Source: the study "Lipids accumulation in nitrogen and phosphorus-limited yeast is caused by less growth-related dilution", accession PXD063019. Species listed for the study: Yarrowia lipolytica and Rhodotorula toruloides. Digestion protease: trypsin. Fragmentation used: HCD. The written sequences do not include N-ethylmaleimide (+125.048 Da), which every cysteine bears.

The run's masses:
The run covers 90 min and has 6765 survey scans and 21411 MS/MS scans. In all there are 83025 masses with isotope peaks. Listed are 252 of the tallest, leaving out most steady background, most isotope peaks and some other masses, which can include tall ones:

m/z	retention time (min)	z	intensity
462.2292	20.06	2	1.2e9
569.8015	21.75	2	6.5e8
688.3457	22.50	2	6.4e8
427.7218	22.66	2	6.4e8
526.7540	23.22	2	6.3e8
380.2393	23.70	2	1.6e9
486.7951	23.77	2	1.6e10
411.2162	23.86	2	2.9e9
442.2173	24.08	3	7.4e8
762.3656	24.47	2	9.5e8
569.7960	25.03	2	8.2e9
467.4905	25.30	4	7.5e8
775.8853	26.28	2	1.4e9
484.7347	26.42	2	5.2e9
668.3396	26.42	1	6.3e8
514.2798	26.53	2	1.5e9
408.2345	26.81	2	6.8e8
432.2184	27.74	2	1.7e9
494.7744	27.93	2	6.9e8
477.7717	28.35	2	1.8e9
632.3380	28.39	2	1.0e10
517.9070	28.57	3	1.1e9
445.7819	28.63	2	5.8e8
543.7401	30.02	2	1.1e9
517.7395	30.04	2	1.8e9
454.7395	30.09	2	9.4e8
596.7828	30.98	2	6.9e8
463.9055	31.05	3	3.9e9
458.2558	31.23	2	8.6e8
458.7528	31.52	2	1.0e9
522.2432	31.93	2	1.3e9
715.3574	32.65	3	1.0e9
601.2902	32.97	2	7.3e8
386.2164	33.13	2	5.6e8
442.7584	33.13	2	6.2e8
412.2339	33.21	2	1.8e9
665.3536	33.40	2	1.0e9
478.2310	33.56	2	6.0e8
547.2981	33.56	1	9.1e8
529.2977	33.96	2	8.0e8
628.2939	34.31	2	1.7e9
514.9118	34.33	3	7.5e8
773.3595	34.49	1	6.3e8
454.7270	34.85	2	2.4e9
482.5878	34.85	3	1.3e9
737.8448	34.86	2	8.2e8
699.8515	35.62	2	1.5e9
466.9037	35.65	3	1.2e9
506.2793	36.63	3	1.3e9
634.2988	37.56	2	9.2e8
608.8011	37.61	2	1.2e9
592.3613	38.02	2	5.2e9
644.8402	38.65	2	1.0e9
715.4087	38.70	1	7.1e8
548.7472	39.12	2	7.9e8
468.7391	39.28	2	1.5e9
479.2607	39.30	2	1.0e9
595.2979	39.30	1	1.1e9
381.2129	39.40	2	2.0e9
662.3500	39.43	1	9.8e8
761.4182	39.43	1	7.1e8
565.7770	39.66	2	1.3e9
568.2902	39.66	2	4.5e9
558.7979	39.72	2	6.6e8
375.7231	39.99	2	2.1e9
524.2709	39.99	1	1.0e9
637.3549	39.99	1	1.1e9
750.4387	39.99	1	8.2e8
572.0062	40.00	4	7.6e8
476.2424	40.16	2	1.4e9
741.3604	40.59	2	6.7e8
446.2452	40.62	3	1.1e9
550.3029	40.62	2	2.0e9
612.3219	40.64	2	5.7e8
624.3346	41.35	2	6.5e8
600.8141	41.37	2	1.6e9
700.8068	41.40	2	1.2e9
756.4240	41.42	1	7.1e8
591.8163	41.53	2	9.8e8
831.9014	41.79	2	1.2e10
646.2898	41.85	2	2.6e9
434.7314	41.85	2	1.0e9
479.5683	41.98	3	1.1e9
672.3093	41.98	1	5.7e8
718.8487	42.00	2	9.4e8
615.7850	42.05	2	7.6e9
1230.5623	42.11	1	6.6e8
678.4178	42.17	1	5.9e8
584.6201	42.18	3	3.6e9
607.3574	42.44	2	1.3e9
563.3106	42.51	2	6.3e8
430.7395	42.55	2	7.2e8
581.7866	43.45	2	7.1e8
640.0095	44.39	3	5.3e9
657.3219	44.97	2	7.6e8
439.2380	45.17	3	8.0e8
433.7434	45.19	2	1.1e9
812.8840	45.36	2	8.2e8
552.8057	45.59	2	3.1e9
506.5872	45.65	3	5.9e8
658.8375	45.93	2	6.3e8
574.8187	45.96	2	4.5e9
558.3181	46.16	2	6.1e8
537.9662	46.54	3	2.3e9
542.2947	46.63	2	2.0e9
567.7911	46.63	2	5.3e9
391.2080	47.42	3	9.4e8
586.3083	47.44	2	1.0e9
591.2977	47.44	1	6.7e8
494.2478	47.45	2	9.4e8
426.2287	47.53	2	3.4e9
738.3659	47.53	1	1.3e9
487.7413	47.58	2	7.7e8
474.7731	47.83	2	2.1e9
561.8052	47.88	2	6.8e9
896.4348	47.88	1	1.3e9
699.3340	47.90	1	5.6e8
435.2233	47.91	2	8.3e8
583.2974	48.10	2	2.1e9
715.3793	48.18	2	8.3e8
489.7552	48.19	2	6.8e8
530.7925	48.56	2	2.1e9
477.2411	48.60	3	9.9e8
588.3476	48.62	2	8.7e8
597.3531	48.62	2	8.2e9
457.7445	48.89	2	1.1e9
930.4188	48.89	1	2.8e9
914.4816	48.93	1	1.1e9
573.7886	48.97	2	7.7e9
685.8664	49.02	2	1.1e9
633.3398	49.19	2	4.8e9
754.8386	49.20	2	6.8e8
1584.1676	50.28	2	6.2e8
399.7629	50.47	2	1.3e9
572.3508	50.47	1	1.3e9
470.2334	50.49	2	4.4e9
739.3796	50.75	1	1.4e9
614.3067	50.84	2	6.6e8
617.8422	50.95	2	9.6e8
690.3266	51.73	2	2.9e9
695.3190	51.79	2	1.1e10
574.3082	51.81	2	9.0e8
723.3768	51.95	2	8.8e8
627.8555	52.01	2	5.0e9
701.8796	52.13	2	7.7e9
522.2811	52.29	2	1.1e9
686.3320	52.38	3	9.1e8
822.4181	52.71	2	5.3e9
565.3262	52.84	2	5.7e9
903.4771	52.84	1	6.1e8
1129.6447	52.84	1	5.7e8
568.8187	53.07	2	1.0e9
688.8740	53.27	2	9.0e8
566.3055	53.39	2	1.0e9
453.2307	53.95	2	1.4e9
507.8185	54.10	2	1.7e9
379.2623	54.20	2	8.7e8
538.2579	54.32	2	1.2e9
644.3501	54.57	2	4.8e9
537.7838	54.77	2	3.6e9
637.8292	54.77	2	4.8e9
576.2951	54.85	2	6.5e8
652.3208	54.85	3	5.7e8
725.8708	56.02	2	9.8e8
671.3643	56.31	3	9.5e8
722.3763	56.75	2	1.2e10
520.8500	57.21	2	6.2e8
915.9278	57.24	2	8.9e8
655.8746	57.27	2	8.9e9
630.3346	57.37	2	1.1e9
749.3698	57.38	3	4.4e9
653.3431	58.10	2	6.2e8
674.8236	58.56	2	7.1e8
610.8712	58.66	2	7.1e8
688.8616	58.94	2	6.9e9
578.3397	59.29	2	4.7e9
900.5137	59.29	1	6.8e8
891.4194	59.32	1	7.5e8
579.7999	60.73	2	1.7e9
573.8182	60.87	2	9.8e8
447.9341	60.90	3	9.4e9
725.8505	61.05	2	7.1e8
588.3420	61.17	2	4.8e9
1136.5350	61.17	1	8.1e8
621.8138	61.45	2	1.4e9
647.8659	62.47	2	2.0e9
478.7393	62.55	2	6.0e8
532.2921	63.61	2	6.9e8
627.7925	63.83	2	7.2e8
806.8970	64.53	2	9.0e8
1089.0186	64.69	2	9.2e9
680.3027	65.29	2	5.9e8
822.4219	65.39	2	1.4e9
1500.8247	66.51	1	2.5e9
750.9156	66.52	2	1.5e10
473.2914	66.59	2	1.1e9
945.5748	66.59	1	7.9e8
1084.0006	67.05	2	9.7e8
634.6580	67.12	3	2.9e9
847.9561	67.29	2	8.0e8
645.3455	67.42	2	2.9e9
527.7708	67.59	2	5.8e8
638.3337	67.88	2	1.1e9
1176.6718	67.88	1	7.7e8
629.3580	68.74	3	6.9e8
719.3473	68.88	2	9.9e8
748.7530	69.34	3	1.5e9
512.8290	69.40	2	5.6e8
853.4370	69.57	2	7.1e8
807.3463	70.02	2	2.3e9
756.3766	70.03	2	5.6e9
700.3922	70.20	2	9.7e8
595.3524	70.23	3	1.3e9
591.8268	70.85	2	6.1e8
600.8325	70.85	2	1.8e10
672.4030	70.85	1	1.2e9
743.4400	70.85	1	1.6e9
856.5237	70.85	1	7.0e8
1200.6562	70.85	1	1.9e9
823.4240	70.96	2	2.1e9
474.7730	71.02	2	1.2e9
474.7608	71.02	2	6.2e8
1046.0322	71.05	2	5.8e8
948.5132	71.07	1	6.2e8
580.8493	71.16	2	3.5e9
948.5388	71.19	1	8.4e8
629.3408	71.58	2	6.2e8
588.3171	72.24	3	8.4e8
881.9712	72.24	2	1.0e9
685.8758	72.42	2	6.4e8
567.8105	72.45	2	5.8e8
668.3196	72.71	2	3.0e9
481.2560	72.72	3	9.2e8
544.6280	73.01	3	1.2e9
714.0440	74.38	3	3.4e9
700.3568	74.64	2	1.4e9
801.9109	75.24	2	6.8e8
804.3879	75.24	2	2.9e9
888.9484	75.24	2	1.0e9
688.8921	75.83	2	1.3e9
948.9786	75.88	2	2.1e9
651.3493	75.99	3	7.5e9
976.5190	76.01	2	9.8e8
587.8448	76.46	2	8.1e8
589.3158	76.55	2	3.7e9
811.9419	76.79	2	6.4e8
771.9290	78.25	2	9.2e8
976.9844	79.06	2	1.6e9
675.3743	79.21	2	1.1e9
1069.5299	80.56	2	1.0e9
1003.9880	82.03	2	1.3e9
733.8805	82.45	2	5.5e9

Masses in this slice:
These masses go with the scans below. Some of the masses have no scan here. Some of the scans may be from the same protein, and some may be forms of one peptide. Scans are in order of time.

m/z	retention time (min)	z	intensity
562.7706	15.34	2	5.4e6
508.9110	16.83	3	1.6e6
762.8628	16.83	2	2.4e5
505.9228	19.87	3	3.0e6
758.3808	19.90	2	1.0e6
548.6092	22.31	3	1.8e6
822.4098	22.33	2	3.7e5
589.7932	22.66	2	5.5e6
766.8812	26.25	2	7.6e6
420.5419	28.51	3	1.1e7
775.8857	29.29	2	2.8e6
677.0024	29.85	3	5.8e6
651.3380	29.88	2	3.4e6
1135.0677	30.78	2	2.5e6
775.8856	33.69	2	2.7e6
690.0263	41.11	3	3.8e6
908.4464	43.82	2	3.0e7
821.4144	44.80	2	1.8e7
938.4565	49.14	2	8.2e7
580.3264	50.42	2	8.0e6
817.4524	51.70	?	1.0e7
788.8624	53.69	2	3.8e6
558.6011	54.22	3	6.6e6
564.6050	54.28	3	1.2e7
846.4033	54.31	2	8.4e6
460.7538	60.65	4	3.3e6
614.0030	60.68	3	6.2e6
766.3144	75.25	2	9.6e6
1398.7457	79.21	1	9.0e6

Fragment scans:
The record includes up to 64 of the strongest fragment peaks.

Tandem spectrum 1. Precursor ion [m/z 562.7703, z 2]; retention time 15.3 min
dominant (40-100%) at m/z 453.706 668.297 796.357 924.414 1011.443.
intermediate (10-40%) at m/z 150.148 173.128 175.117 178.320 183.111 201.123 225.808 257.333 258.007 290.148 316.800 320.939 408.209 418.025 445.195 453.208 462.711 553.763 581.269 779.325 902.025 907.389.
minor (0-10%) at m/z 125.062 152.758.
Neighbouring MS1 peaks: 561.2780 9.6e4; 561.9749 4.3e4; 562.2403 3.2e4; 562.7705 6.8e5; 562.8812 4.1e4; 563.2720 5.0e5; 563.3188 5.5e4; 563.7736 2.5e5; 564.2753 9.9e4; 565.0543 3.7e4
Fragment annotation:
173.128,a2
175.117,y1
183.111,b2-H2O
201.123,b2
290.148,y2
453.208,y3
453.706,y7-H2O++
462.711,y7++
553.763,parent-H2O++
581.269,y4
668.297,y5
779.325,y6-NH3
796.357,y6
907.389,y7-NH3
924.414,y7
1011.443,y8
Best match: LSQQSQYDR (99%)

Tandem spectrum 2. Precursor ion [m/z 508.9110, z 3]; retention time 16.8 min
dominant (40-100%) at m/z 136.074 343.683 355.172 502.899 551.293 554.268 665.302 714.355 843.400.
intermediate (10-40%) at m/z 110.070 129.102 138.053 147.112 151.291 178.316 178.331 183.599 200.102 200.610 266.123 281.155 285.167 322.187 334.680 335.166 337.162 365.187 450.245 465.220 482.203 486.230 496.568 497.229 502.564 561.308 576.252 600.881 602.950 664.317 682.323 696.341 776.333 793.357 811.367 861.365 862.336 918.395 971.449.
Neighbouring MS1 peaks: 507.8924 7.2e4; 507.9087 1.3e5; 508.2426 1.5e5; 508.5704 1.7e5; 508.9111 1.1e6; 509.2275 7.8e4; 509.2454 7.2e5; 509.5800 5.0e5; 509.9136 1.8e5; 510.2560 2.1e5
Fragment annotation:
110.070,imm(H)
136.074,imm(Y)
200.102,y2-H2O
266.123,int. HQ
322.187,b3
337.162,y3-H2O
355.172,y3
450.245,b4
465.220,y4-H2O
486.230,b8++
551.293,b5
554.268,y5
665.302,y6-NH3
682.323,y6
696.341,b6-H2O
714.355,b6
793.357,y7-H2O
811.367,y7
843.400,b7
971.449,b8
Best match: LAHQTYEQAQHQA (99%)

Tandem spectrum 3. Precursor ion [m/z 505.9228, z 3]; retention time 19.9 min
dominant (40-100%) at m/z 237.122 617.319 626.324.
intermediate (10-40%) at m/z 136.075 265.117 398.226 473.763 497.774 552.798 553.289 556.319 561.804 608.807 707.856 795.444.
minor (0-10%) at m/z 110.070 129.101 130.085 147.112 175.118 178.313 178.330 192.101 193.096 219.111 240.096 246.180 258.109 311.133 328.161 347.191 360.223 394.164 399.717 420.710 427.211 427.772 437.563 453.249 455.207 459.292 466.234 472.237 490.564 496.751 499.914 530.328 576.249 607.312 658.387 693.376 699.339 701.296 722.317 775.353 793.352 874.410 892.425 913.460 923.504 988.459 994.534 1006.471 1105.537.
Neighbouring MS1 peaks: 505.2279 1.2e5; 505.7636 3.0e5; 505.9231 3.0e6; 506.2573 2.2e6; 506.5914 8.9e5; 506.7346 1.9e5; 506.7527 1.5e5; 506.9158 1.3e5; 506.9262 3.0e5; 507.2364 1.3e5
Fragment annotation:
110.070,imm(H)
129.101,y1-H2O
130.085,y1-NH3
136.075,imm(Y)
147.112,y1
237.122,a2
240.096,int. EQ-H2O
246.180,y2
258.109,int. EQ
265.117,b2
328.161,int. QAQ
360.223,y3
394.164,b3
398.226,y7++
459.292,y4
472.237,y12+++
497.774,y9++
499.914,parent-H2O+++
530.328,y5
553.289,y10-NH3++
561.804,y10++
617.319,y11-H2O++
626.324,y11++
658.387,y6
699.339,y12-NH3++
707.856,y12++
795.444,y7
923.504,y8
994.534,y9
Best match: TYEQAQHQAVNVK (99%)

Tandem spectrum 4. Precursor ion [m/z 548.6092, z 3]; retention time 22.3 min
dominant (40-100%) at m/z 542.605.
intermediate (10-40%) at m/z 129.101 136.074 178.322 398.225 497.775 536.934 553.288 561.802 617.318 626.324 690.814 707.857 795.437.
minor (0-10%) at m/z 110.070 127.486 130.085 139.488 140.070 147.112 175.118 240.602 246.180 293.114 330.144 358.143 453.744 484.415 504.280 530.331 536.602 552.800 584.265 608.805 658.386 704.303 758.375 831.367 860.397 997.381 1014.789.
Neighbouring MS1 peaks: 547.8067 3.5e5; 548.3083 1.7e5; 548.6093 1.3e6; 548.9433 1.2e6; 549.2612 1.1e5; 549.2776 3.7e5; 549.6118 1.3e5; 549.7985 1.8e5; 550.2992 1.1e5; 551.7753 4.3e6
Relative to scan 3, this peptide measures about 128.06 Da heavier. The peaks in common include that scan's y5, y6, y7, y7++, y9++, y10++, y11++ and y12++.
Fragment annotation:
110.070,imm(H)
129.101,y1-H2O
130.085,y1-NH3
136.074,imm(Y)
147.112,y1
246.180,y2
293.114,int. YE
398.225,y7++
453.744,y8-NH3++
497.775,y9++
530.331,y5
542.605,parent-H2O+++
553.288,y10-NH3++
561.802,y10++
584.265,b10-H2O++
617.318,y11-H2O++
626.324,y11++
658.386,y6
690.814,b12-H2O++
707.857,y12++
758.375,y13++
795.437,y7
831.367,b7-H2O
Best match: QTYEQAQHQAVNVK (99%)

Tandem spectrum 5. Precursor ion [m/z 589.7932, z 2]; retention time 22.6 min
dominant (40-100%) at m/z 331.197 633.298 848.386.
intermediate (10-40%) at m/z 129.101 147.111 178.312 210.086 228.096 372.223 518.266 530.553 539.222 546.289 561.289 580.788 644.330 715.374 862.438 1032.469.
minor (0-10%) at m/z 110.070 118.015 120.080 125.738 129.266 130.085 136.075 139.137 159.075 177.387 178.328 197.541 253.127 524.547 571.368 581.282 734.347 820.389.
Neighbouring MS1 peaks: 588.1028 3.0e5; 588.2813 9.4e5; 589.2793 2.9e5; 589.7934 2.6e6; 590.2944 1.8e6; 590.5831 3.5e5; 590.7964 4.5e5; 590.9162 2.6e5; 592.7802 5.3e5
Fragment annotation:
120.080,imm(F)
129.101,y1-H2O
130.085,y1-NH3
147.111,y1
159.075,b2
228.096,b3-H2O
372.223,y3
561.289,y11++
580.788,parent-H2O++
581.282,parent-NH3++
644.330,y6
715.374,y7
862.438,y8
1032.469,b11
Best match: GTSAFANSAPQK (95%)

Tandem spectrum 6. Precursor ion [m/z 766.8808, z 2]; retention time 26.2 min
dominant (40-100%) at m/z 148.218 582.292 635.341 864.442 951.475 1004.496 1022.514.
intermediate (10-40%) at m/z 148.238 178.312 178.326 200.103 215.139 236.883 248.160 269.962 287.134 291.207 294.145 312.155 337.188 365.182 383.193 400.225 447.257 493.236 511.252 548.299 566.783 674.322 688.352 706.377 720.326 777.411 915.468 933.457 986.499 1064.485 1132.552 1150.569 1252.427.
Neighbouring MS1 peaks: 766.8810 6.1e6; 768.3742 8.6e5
Fragment annotation:
200.103,int. AQ
248.160,y2
287.134,int. SAQ
294.145,b3-H2O
312.155,b3
365.182,b4-H2O
383.193,b4
447.257,y4
493.236,b5-H2O
511.252,b5
548.299,y5
566.783,y12-H2O++
582.292,b6
635.341,y6
706.377,y7
777.411,y8
864.442,y9
933.457,y10-H2O
951.475,y10
1004.496,y11-H2O
1022.514,y11
1132.552,y12-H2O
1150.569,y12
Best match: [Glu->pyro-Glu]-ELSAQASSAASTAQTK (75%); something else (25%)

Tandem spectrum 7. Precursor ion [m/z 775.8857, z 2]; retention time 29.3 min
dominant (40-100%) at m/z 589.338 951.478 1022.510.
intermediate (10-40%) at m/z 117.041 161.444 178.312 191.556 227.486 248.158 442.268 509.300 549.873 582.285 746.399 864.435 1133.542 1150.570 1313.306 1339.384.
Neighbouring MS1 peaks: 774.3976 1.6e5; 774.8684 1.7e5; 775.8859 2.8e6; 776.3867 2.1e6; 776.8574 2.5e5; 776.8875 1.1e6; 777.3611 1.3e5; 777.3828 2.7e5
Fragment annotation:
248.158,y2
582.285,b6-H2O
864.435,y9
951.478,y10
1022.510,y11
1133.542,y12-NH3
1150.570,y12
Best match: ELSAQASSAASTAQTK (90%)

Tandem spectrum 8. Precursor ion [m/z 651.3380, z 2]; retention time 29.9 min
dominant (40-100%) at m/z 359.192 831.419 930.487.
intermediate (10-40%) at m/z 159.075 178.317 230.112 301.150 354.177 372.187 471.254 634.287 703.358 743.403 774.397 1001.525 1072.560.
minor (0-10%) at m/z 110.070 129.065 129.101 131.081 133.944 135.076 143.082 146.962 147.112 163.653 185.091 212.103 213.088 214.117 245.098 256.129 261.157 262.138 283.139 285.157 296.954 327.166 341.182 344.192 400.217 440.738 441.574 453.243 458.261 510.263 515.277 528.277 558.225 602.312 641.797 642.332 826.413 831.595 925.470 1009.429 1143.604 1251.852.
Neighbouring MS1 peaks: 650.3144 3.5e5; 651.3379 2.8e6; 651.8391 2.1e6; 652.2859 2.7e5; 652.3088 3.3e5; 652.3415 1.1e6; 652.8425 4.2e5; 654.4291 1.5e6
Fragment annotation:
129.065,int. GA
129.101,y1-H2O
131.081,a2
143.082,int. AA
147.112,y1
159.075,b2
185.091,int. PD-CO
212.103,b3-H2O
213.088,int. PD
214.117,int. AAA
230.112,b3
262.138,y2
283.139,b4-H2O
285.157,int. AAAA
301.150,b4
341.182,y3-H2O
344.192,a5
354.177,b5-H2O
359.192,y3
372.187,b5
453.243,b6-H2O
458.261,y4
471.254,b6
510.263,b7-H2O
515.277,y5
528.277,b7
602.312,y6
642.332,parent-H2O++
703.358,y7
774.397,y8
826.413,b11-H2O
831.419,y9
925.470,b12-H2O
930.487,y10
1001.525,y11
1072.560,y12
1143.604,y13
Best match: SAAAAVGATSGVPDK (99%)

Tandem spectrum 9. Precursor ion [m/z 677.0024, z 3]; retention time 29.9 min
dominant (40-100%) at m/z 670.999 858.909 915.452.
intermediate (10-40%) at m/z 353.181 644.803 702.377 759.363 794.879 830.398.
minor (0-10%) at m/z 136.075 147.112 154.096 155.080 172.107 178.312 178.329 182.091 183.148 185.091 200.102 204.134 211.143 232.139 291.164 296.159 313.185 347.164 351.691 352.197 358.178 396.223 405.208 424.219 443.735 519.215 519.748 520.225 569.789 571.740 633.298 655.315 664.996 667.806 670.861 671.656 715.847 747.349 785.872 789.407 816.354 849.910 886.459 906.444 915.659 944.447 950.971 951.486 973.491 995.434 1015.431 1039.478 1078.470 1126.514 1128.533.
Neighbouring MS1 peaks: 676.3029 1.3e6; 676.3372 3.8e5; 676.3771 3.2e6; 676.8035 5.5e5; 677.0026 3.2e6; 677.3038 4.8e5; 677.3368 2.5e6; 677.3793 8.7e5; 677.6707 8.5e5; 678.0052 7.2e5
Fragment annotation:
147.112,y1
172.107,a2
182.091,b2-H2O
185.091,int. SP
200.102,b2
204.134,y2
291.164,y3
296.159,b3-NH3
313.185,b3
351.691,y7++
352.197,b4-H2O
353.181,b4-NH3
405.208,y4
424.219,b5-NH3
443.735,y9++
519.748,b11-H2O++
655.315,b14-H2O++
670.999,parent-H2O+++
702.377,y7
715.847,y14++
747.349,b16-H2O++
759.363,y15++
785.872,y16-H2O++
789.407,y8
794.879,y16++
830.398,y17++
849.910,y18-H2O++
858.909,y18++
886.459,y9
906.444,y19-H2O++
915.452,y19++
950.971,y20++
973.491,y10
1039.478,b11-NH3
1126.514,b12-NH3
Best match: QALGAASGRDESPSPSINSGK (99%)

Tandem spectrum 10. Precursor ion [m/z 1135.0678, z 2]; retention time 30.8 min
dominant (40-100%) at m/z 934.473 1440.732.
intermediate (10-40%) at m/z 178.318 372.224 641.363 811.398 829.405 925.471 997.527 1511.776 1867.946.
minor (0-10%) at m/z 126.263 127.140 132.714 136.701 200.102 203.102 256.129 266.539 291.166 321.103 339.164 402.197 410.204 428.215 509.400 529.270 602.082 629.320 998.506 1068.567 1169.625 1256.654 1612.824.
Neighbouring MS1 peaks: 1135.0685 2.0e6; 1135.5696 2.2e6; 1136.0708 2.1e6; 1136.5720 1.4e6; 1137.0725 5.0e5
Fragment annotation:
200.102,int. AQ
203.102,b2
256.129,b3-H2O
372.224,y3
402.197,b4
428.215,int. PGTTA
641.363,y6
811.398,b9-H2O
829.405,b9
925.471,y20-H2O++
934.473,y20++
997.527,y10
998.506,y21++
1068.567,y11
1169.625,y12
1256.654,y13
1440.732,y15
1511.776,y16
1612.824,y17
1867.946,y20
Best match: TTAQPGTTAPSSTAPASTPATPQK (99%)

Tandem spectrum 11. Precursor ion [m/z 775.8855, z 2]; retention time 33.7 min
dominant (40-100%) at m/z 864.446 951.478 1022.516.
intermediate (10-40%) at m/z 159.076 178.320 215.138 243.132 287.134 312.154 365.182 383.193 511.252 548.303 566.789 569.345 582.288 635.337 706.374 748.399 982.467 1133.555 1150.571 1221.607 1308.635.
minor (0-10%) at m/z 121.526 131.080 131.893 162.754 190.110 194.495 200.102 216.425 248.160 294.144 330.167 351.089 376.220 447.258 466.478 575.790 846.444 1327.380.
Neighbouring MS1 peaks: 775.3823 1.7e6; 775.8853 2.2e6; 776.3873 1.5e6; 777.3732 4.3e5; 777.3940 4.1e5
The same precursor as scan 7, but 4 min later. Shared peaks include that scan's y2, y9, y10, y11 and y12.
Fragment annotation:
131.080,int. SA-CO
159.076,int. SA
200.102,int. AQ
215.138,a2
243.132,b2
248.160,y2
287.134,int. SAQ
312.154,b3-H2O
330.167,b3
376.220,y3
383.193,b4-H2O
447.258,y4
511.252,b5-H2O
548.303,y5
566.789,y12-H2O++
575.790,y12++
582.288,b6-H2O
635.337,y6
706.374,y7
846.444,y9-H2O
864.446,y9
951.478,y10
1022.516,y11
1133.555,y12-NH3
1150.571,y12
1221.607,y13
1308.635,y14
Best match: ELSAQASSAASTAQTK (99%)

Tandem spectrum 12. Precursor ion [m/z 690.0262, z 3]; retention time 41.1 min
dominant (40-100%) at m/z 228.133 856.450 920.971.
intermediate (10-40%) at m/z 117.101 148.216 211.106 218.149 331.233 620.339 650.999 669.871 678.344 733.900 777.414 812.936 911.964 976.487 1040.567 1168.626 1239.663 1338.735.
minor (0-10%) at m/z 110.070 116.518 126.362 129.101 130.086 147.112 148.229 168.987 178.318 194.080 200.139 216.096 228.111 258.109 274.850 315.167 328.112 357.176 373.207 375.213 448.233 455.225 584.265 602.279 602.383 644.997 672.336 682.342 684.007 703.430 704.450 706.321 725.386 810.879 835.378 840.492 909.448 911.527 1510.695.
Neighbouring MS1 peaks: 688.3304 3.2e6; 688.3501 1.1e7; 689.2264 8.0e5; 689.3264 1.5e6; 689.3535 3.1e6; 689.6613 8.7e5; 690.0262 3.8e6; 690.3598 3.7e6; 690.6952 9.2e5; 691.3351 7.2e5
Fragment annotation:
110.070,imm(H)
129.101,y1-H2O
130.086,y1-NH3
147.112,y1
200.139,a2
211.106,b2-NH3
216.096,int. SQ
218.149,y2
228.133,b2
258.109,int. QE
315.167,int. SQV
331.233,y3
357.176,b3
373.207,int. TTAV
584.265,b6-H2O
602.279,b6
602.383,y6
620.339,y12++
669.871,y13++
703.430,y7
725.386,y14-NH3++
733.900,y14++
777.414,y15++
810.879,b16-H2O++
812.936,y16++
840.492,y8
856.450,y17++
911.527,y9
911.964,y18-H2O++
920.971,y18++
976.487,y19-NH3++
1040.567,y10
1168.626,y11
1239.663,y12
1338.735,y13
Best match: VQESASQVAQEAHTTAVIAK (99%)

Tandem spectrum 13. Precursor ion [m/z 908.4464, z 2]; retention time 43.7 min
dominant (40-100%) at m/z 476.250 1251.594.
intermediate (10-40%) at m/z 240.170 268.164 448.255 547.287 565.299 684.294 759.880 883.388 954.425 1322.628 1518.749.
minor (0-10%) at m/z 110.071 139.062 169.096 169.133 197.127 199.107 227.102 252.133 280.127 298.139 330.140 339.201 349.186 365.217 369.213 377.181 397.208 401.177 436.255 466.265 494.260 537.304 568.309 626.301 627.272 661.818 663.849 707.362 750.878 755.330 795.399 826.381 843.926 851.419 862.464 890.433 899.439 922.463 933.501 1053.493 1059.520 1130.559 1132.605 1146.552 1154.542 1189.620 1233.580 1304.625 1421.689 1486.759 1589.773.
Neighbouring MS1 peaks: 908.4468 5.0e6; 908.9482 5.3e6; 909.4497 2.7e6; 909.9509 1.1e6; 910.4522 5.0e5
Fragment annotation:
110.071,imm(H)
169.096,int. PA
169.133,int. PV-CO
197.127,int. PV
199.107,a2
227.102,b2
268.164,int. APV
280.127,b3-H2O
298.139,b3
330.140,y3
339.201,int. APVA
365.217,int. PAPV
369.213,int. VAPT
377.181,b4-H2O
401.177,y4
436.255,int. PAPVA
466.265,a5
476.250,b5-H2O
494.260,b5
537.304,a6
547.287,b6-H2O
565.299,b6
626.301,y14++
627.272,y6
661.818,y15++
684.294,y7
750.878,y17-H2O++
755.330,y8
759.880,y17++
795.399,y18++
843.926,y19++
862.464,b9
883.388,y10
899.439,parent-H2O++
933.501,b10
954.425,y11
1053.493,y12
1132.605,b13
1154.542,y13
1189.620,b14
1233.580,y14-H2O
1251.594,y14
1304.625,y15-H2O
1322.628,y15
1421.689,y16
1486.759,b17
1518.749,y17
Best match: EPAPVAPTVAGAAGPEAHSS (99%)

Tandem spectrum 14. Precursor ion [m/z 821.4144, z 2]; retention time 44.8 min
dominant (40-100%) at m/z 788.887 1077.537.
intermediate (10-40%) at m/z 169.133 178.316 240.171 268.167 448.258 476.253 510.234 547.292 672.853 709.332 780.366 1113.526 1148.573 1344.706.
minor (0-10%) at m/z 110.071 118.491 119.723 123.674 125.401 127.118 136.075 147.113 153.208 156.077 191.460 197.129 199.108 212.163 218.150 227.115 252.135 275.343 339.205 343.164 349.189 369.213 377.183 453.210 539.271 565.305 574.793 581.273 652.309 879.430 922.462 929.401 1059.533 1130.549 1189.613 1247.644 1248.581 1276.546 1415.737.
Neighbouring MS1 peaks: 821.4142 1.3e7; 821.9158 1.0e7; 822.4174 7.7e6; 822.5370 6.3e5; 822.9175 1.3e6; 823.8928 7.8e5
Compared with scan 13, the neutral mass is about 174.06 Da lighter. Recurring here: that scan's b6 and b14. Moved by the same mass: scan 13's y3 to 156.077 (y1 here), y4 to 227.115 (y2 here), y6 to 453.210 (y4 here), y7 to 510.234 (y5 here), y8 to 581.273 (y6 here).
Fragment annotation:
110.071,imm(H)
156.077,y1
169.133,int. PV-CO
197.129,int. PV
199.108,a2
227.115,y2
268.167,int. APV
339.205,int. APVA
369.213,int. VAPT
377.183,b4-H2O
453.210,y4
476.253,b5-H2O
510.234,y5
539.271,y12++
547.292,b6-H2O
565.305,b6
574.793,y13++
581.273,y6
652.309,y7
672.853,y15++
709.332,y8
780.366,y9
879.430,y10
1059.533,y12-H2O
1077.537,y12
1130.549,y13-H2O
1148.573,y13
1189.613,b14
1247.644,y14
1344.706,y15
1415.737,b16
Best match: EPAPVAPTVAGAAGPEAH (99%)

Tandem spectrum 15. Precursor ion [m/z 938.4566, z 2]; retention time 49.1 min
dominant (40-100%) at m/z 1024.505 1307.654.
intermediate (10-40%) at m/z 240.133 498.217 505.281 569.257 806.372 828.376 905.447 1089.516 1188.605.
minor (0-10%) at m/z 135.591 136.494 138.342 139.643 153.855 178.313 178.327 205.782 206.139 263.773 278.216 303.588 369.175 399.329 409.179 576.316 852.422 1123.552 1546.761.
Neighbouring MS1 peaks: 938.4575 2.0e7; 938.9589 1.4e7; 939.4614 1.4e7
Fragment annotation:
240.133,int. APA
369.175,int. EAPA
409.179,b4-H2O
498.217,b5
569.257,b6
828.376,y9
852.422,b9
1024.505,y11
1123.552,y12
1307.654,y14
1546.761,y17
Best match: EEAPAAPSVPVGAGSEAHVT (90%)

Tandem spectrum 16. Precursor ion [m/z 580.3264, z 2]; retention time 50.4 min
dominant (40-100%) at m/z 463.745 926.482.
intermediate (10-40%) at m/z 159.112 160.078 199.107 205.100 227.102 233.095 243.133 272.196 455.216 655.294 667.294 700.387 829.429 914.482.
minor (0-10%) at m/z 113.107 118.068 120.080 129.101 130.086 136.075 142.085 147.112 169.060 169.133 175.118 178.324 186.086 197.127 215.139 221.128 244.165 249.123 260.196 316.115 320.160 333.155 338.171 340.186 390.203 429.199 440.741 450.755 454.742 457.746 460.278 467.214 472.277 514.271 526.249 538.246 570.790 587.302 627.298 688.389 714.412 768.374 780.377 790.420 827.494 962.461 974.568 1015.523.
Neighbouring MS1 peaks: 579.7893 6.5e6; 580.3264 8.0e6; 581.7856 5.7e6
Fragment annotation:
120.080,imm(F)
129.101,y1-H2O
130.086,y1-NH3
147.112,y1
169.060,b2-NH3
186.086,b2
244.165,y2
333.155,b3
714.412,y7
827.494,y8
974.568,y9
Best match: GQFIANTALPK (90%)

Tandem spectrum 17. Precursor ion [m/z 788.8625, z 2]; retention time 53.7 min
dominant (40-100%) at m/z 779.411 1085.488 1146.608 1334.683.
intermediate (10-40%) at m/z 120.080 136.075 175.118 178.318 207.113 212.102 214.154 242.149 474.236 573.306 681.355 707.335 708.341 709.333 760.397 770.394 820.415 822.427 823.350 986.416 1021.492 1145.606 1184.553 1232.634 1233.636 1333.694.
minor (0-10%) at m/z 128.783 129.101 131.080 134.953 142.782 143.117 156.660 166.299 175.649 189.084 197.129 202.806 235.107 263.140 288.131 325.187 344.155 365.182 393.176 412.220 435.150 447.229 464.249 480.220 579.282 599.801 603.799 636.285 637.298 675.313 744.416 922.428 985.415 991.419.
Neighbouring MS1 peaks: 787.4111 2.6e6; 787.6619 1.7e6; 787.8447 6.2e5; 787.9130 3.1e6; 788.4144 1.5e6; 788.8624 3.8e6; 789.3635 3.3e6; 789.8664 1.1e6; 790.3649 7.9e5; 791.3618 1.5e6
Fragment annotation:
129.101,y1-H2O
131.080,a2
136.075,imm(Y)
212.102,b3-H2O
365.182,a4
393.176,b4
474.236,b5-H2O
480.220,y4
573.306,b6-H2O
579.282,y5
823.350,y7
986.416,y8
1021.492,y9-CH4SO
1085.488,y9
1184.553,y10
Best match: GTAYVVYEDVM[Oxidation]DAK (90%)

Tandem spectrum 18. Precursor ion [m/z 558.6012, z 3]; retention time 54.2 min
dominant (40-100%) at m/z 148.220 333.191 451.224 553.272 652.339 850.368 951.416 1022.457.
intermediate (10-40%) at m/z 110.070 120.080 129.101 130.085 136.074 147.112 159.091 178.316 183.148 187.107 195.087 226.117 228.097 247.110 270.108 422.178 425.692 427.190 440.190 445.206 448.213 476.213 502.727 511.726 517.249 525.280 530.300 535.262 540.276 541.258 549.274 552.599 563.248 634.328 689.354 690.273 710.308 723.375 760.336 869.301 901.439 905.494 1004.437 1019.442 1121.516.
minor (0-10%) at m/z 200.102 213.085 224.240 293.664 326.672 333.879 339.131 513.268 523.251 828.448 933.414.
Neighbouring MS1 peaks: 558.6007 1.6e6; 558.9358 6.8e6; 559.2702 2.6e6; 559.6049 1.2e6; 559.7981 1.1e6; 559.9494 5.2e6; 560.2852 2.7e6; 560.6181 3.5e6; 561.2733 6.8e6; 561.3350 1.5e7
Fragment annotation:
110.070,imm(H)
120.080,imm(F)
129.101,y1-H2O
130.085,y1-NH3
147.112,y1
159.091,imm(W)
195.087,b2
326.672,b7++
333.191,y2
422.178,b5-H2O
425.692,y7++
440.190,b5
448.213,y3
476.213,y8++
502.727,y9-H2O++
511.726,y9++
535.262,b6-H2O
552.599,parent-H2O+++
553.272,b6
563.248,y4
634.328,b7-H2O
652.339,b7
710.308,y5
723.375,b8
850.368,y7
933.414,y8-H2O
951.416,y8
1004.437,y9-H2O
1022.457,y9
1121.516,y10
Best match: GHGSTIVATGT[Dehydrated]FDDWK (85%); something else (15%)

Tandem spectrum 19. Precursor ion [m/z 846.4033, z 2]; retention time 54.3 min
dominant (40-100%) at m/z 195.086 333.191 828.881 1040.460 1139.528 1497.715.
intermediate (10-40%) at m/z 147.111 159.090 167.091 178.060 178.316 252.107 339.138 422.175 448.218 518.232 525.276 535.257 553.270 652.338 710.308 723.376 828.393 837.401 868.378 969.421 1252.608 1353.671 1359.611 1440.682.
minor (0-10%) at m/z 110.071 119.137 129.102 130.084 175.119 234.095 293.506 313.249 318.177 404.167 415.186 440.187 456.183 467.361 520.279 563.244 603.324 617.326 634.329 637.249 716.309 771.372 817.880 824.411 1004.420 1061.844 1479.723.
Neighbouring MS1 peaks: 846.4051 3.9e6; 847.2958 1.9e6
Against scan 18, the neutral mass is about 18.01 Da heavier. Recurring here: scan 18's b6, b7, b8, y1, y2, y3, y4 and y5. Moved by the same mass: that scan's y7 to 868.378, y8 to 969.421, y9 to 1040.460, y10 to 1139.528.
Fragment annotation:
110.071,imm(H)
129.102,y1-H2O
130.084,y1-NH3
147.111,y1
159.090,imm(W)
167.091,a2
195.086,b2
234.095,b3-H2O
252.107,b3
333.191,y2
339.138,b4
422.175,b5-H2O
440.187,b5
448.218,y3
525.276,a6
535.257,b6-H2O
553.270,b6
563.244,y4
634.329,b7-H2O
652.338,b7
710.308,y5
723.376,b8
817.880,y15++
824.411,b9
837.401,parent-H2O++
868.378,y7
969.421,y8
1040.460,y9
1139.528,y10
1252.608,y11
1353.671,y12
1359.611,b14
1440.682,y13
1479.723,y14-H2O
1497.715,y14
Best match: GHGSTIVATGTFDDWK (99%)

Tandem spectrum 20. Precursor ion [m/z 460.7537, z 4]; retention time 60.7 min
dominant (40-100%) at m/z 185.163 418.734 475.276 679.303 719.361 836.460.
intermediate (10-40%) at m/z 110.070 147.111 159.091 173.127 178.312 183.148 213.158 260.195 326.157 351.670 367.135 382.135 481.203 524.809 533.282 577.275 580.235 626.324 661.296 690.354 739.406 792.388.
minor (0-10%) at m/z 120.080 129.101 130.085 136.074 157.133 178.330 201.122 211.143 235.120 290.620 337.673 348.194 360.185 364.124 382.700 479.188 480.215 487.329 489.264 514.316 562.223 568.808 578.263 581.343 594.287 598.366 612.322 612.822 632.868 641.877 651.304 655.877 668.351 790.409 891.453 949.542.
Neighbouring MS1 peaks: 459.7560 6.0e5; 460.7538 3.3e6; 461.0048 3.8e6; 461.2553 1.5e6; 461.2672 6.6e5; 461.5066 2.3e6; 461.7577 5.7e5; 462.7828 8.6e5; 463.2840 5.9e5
Fragment annotation:
110.070,imm(H)
129.101,y1-H2O
130.085,y1-NH3
147.111,y1
183.148,int. LP-CO
185.163,int. VL-CO
211.143,int. LP
213.158,int. VL
235.120,int. PH
260.195,y2
290.620,b5++
364.124,int. HED-H2O
367.135,int. HND
382.135,int. HED
418.734,y7++
475.276,y8++
479.188,int. PHED
480.215,int. IHND
481.203,int. HEDV
489.264,y4
524.809,y9++
562.223,b5-H2O
577.275,int. PIHND
580.235,b5
626.324,y5
651.304,a6
661.296,b6-H2O
679.303,b6
690.354,int. PIHNDL
739.406,y6
792.388,b7
836.460,y7
891.453,b8
949.542,y8
Best match: TPHEDVLVLPIHNDLK (99%)

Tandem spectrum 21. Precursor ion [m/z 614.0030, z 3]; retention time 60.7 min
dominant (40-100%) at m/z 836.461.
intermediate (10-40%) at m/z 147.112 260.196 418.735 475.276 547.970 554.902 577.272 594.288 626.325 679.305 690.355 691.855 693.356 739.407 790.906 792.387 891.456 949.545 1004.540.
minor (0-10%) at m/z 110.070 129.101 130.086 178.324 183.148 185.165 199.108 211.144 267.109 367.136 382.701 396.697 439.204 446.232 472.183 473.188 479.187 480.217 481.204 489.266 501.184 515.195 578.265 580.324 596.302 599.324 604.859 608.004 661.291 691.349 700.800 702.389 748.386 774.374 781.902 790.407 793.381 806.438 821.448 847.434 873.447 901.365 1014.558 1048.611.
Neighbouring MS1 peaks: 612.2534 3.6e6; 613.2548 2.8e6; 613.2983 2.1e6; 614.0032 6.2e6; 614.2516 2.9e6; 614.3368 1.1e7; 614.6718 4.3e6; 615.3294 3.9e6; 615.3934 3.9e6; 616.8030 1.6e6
Same neutral mass as scan 20, in a different charge state and at about the same time. Shared peaks include scan 20's y2, y4, y5, y6, y7, y7++, y8 and y8++.
Fragment annotation:
110.070,imm(H)
129.101,y1-H2O
130.086,y1-NH3
147.112,y1
183.148,int. LP-CO
199.108,b2
211.144,int. LP
260.196,y2
267.109,int. HE
367.136,int. HND
396.697,b7++
418.735,y7++
446.232,b8++
475.276,y8++
479.187,int. PHED
480.217,int. IHND
481.204,int. HEDV
489.266,y4
547.970,y14+++
577.272,int. PIHND
580.324,y15+++
608.004,parent-H2O+++
626.325,y5
661.291,b6-H2O
679.305,b6
690.355,int. PIHNDL
739.407,y6
774.374,b7-H2O
781.902,b14-H2O++
790.906,b14++
792.387,b7
821.448,y14++
836.461,y7
873.447,b8-H2O
891.456,b8
949.545,y8
1004.540,b9
1048.611,y9
Best match: TPHEDVLVLPIHNDLK (99%)

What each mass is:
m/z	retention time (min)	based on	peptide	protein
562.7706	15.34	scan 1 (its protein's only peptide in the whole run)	LSQQSQYDR	GDP-mannose transporter (A0A0K3C9F4) (rests on one peptide)
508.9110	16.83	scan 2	LAHQTYEQAQHQA	AMP-activated protein kinase glycogen-binding domain-containing protein (A0A2T0A9D1)
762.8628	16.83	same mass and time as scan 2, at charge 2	LAHQTYEQAQHQA	AMP-activated protein kinase glycogen-binding domain-containing protein (A0A2T0A9D1)
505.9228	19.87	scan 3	TYEQAQHQAVNVK	AMP-activated protein kinase glycogen-binding domain-containing protein (A0A2T0A9D1)
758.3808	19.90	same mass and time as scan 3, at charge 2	TYEQAQHQAVNVK	AMP-activated protein kinase glycogen-binding domain-containing protein (A0A2T0A9D1)
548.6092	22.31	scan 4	QTYEQAQHQAVNVK	AMP-activated protein kinase glycogen-binding domain-containing protein (A0A2T0A9D1)
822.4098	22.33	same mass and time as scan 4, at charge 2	QTYEQAQHQAVNVK	AMP-activated protein kinase glycogen-binding domain-containing protein (A0A2T0A9D1)
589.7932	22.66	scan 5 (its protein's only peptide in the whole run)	GTSAFANSAPQK	Proteophosphoglycan ppg4 (A0A0K3CDD6) (rests on one peptide)
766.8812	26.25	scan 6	[Glu->pyro-Glu]-ELSAQASSAASTAQTK (uncertain)	AMP-activated protein kinase glycogen-binding domain-containing protein (A0A2T0A9D1), if the peptide is right
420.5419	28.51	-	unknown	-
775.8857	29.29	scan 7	ELSAQASSAASTAQTK	AMP-activated protein kinase glycogen-binding domain-containing protein (A0A2T0A9D1)
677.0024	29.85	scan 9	QALGAASGRDESPSPSINSGK	AMP-activated protein kinase glycogen-binding domain-containing protein (A0A2T0A9D1)
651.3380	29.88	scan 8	SAAAAVGATSGVPDK	AMP-activated protein kinase glycogen-binding domain-containing protein (A0A2T0A9D1)
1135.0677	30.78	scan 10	TTAQPGTTAPSSTAPASTPATPQK	AMP-activated protein kinase glycogen-binding domain-containing protein (A0A2T0A9D1)
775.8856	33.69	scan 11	ELSAQASSAASTAQTK	AMP-activated protein kinase glycogen-binding domain-containing protein (A0A2T0A9D1)
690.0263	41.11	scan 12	VQESASQVAQEAHTTAVIAK	AMP-activated protein kinase glycogen-binding domain-containing protein (A0A2T0A9D1)
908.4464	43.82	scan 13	EPAPVAPTVAGAAGPEAHSS	AMP-activated protein kinase glycogen-binding domain-containing protein (A0A2T0A9D1)
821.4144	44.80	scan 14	EPAPVAPTVAGAAGPEAH	AMP-activated protein kinase glycogen-binding domain-containing protein (A0A2T0A9D1)
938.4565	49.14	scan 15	EEAPAAPSVPVGAGSEAHVT	AMP-activated protein kinase glycogen-binding domain-containing protein (A0A2T0A9D1)
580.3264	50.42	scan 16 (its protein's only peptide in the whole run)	GQFIANTALPK	Uncharacterized protein (A0A2S9ZW12) (rests on one peptide)
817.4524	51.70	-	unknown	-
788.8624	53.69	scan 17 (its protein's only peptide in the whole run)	GTAYVVYEDVM[Oxidation]DAK	RHTO0S07e05644g1_1 (A0A061B7Q9) (rests on one peptide)
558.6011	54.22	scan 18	GHGSTIVATGT[Dehydrated]FDDWK	AMP-activated protein kinase glycogen-binding domain-containing protein (A0A2T0A9D1)
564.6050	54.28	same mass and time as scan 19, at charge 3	GHGSTIVATGTFDDWK	AMP-activated protein kinase glycogen-binding domain-containing protein (A0A2T0A9D1)
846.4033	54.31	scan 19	GHGSTIVATGTFDDWK	AMP-activated protein kinase glycogen-binding domain-containing protein (A0A2T0A9D1)
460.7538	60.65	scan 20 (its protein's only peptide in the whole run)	TPHEDVLVLPIHNDLK	Hydrolase (A0A2T0AIW2) (rests on one peptide)
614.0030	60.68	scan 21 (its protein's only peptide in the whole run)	TPHEDVLVLPIHNDLK	Hydrolase (A0A2T0AIW2) (rests on one peptide)
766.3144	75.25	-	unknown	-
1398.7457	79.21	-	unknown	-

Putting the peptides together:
- Scans 2, 3, 4, 7, 8, 9, 10, 11, 12, 13, 14, 15, 18 and 19: 12 peptides of AMP-activated protein kinase glycogen-binding domain-containing protein (AAT19DRAFT_14961, A0A2T0A9D1). These scans cover residues 14-29, 236-271, 294-313, 329-348, 440-456, 484-498, 675-698 and 720-740 of its 760 residues. Scan 6 may belong here too.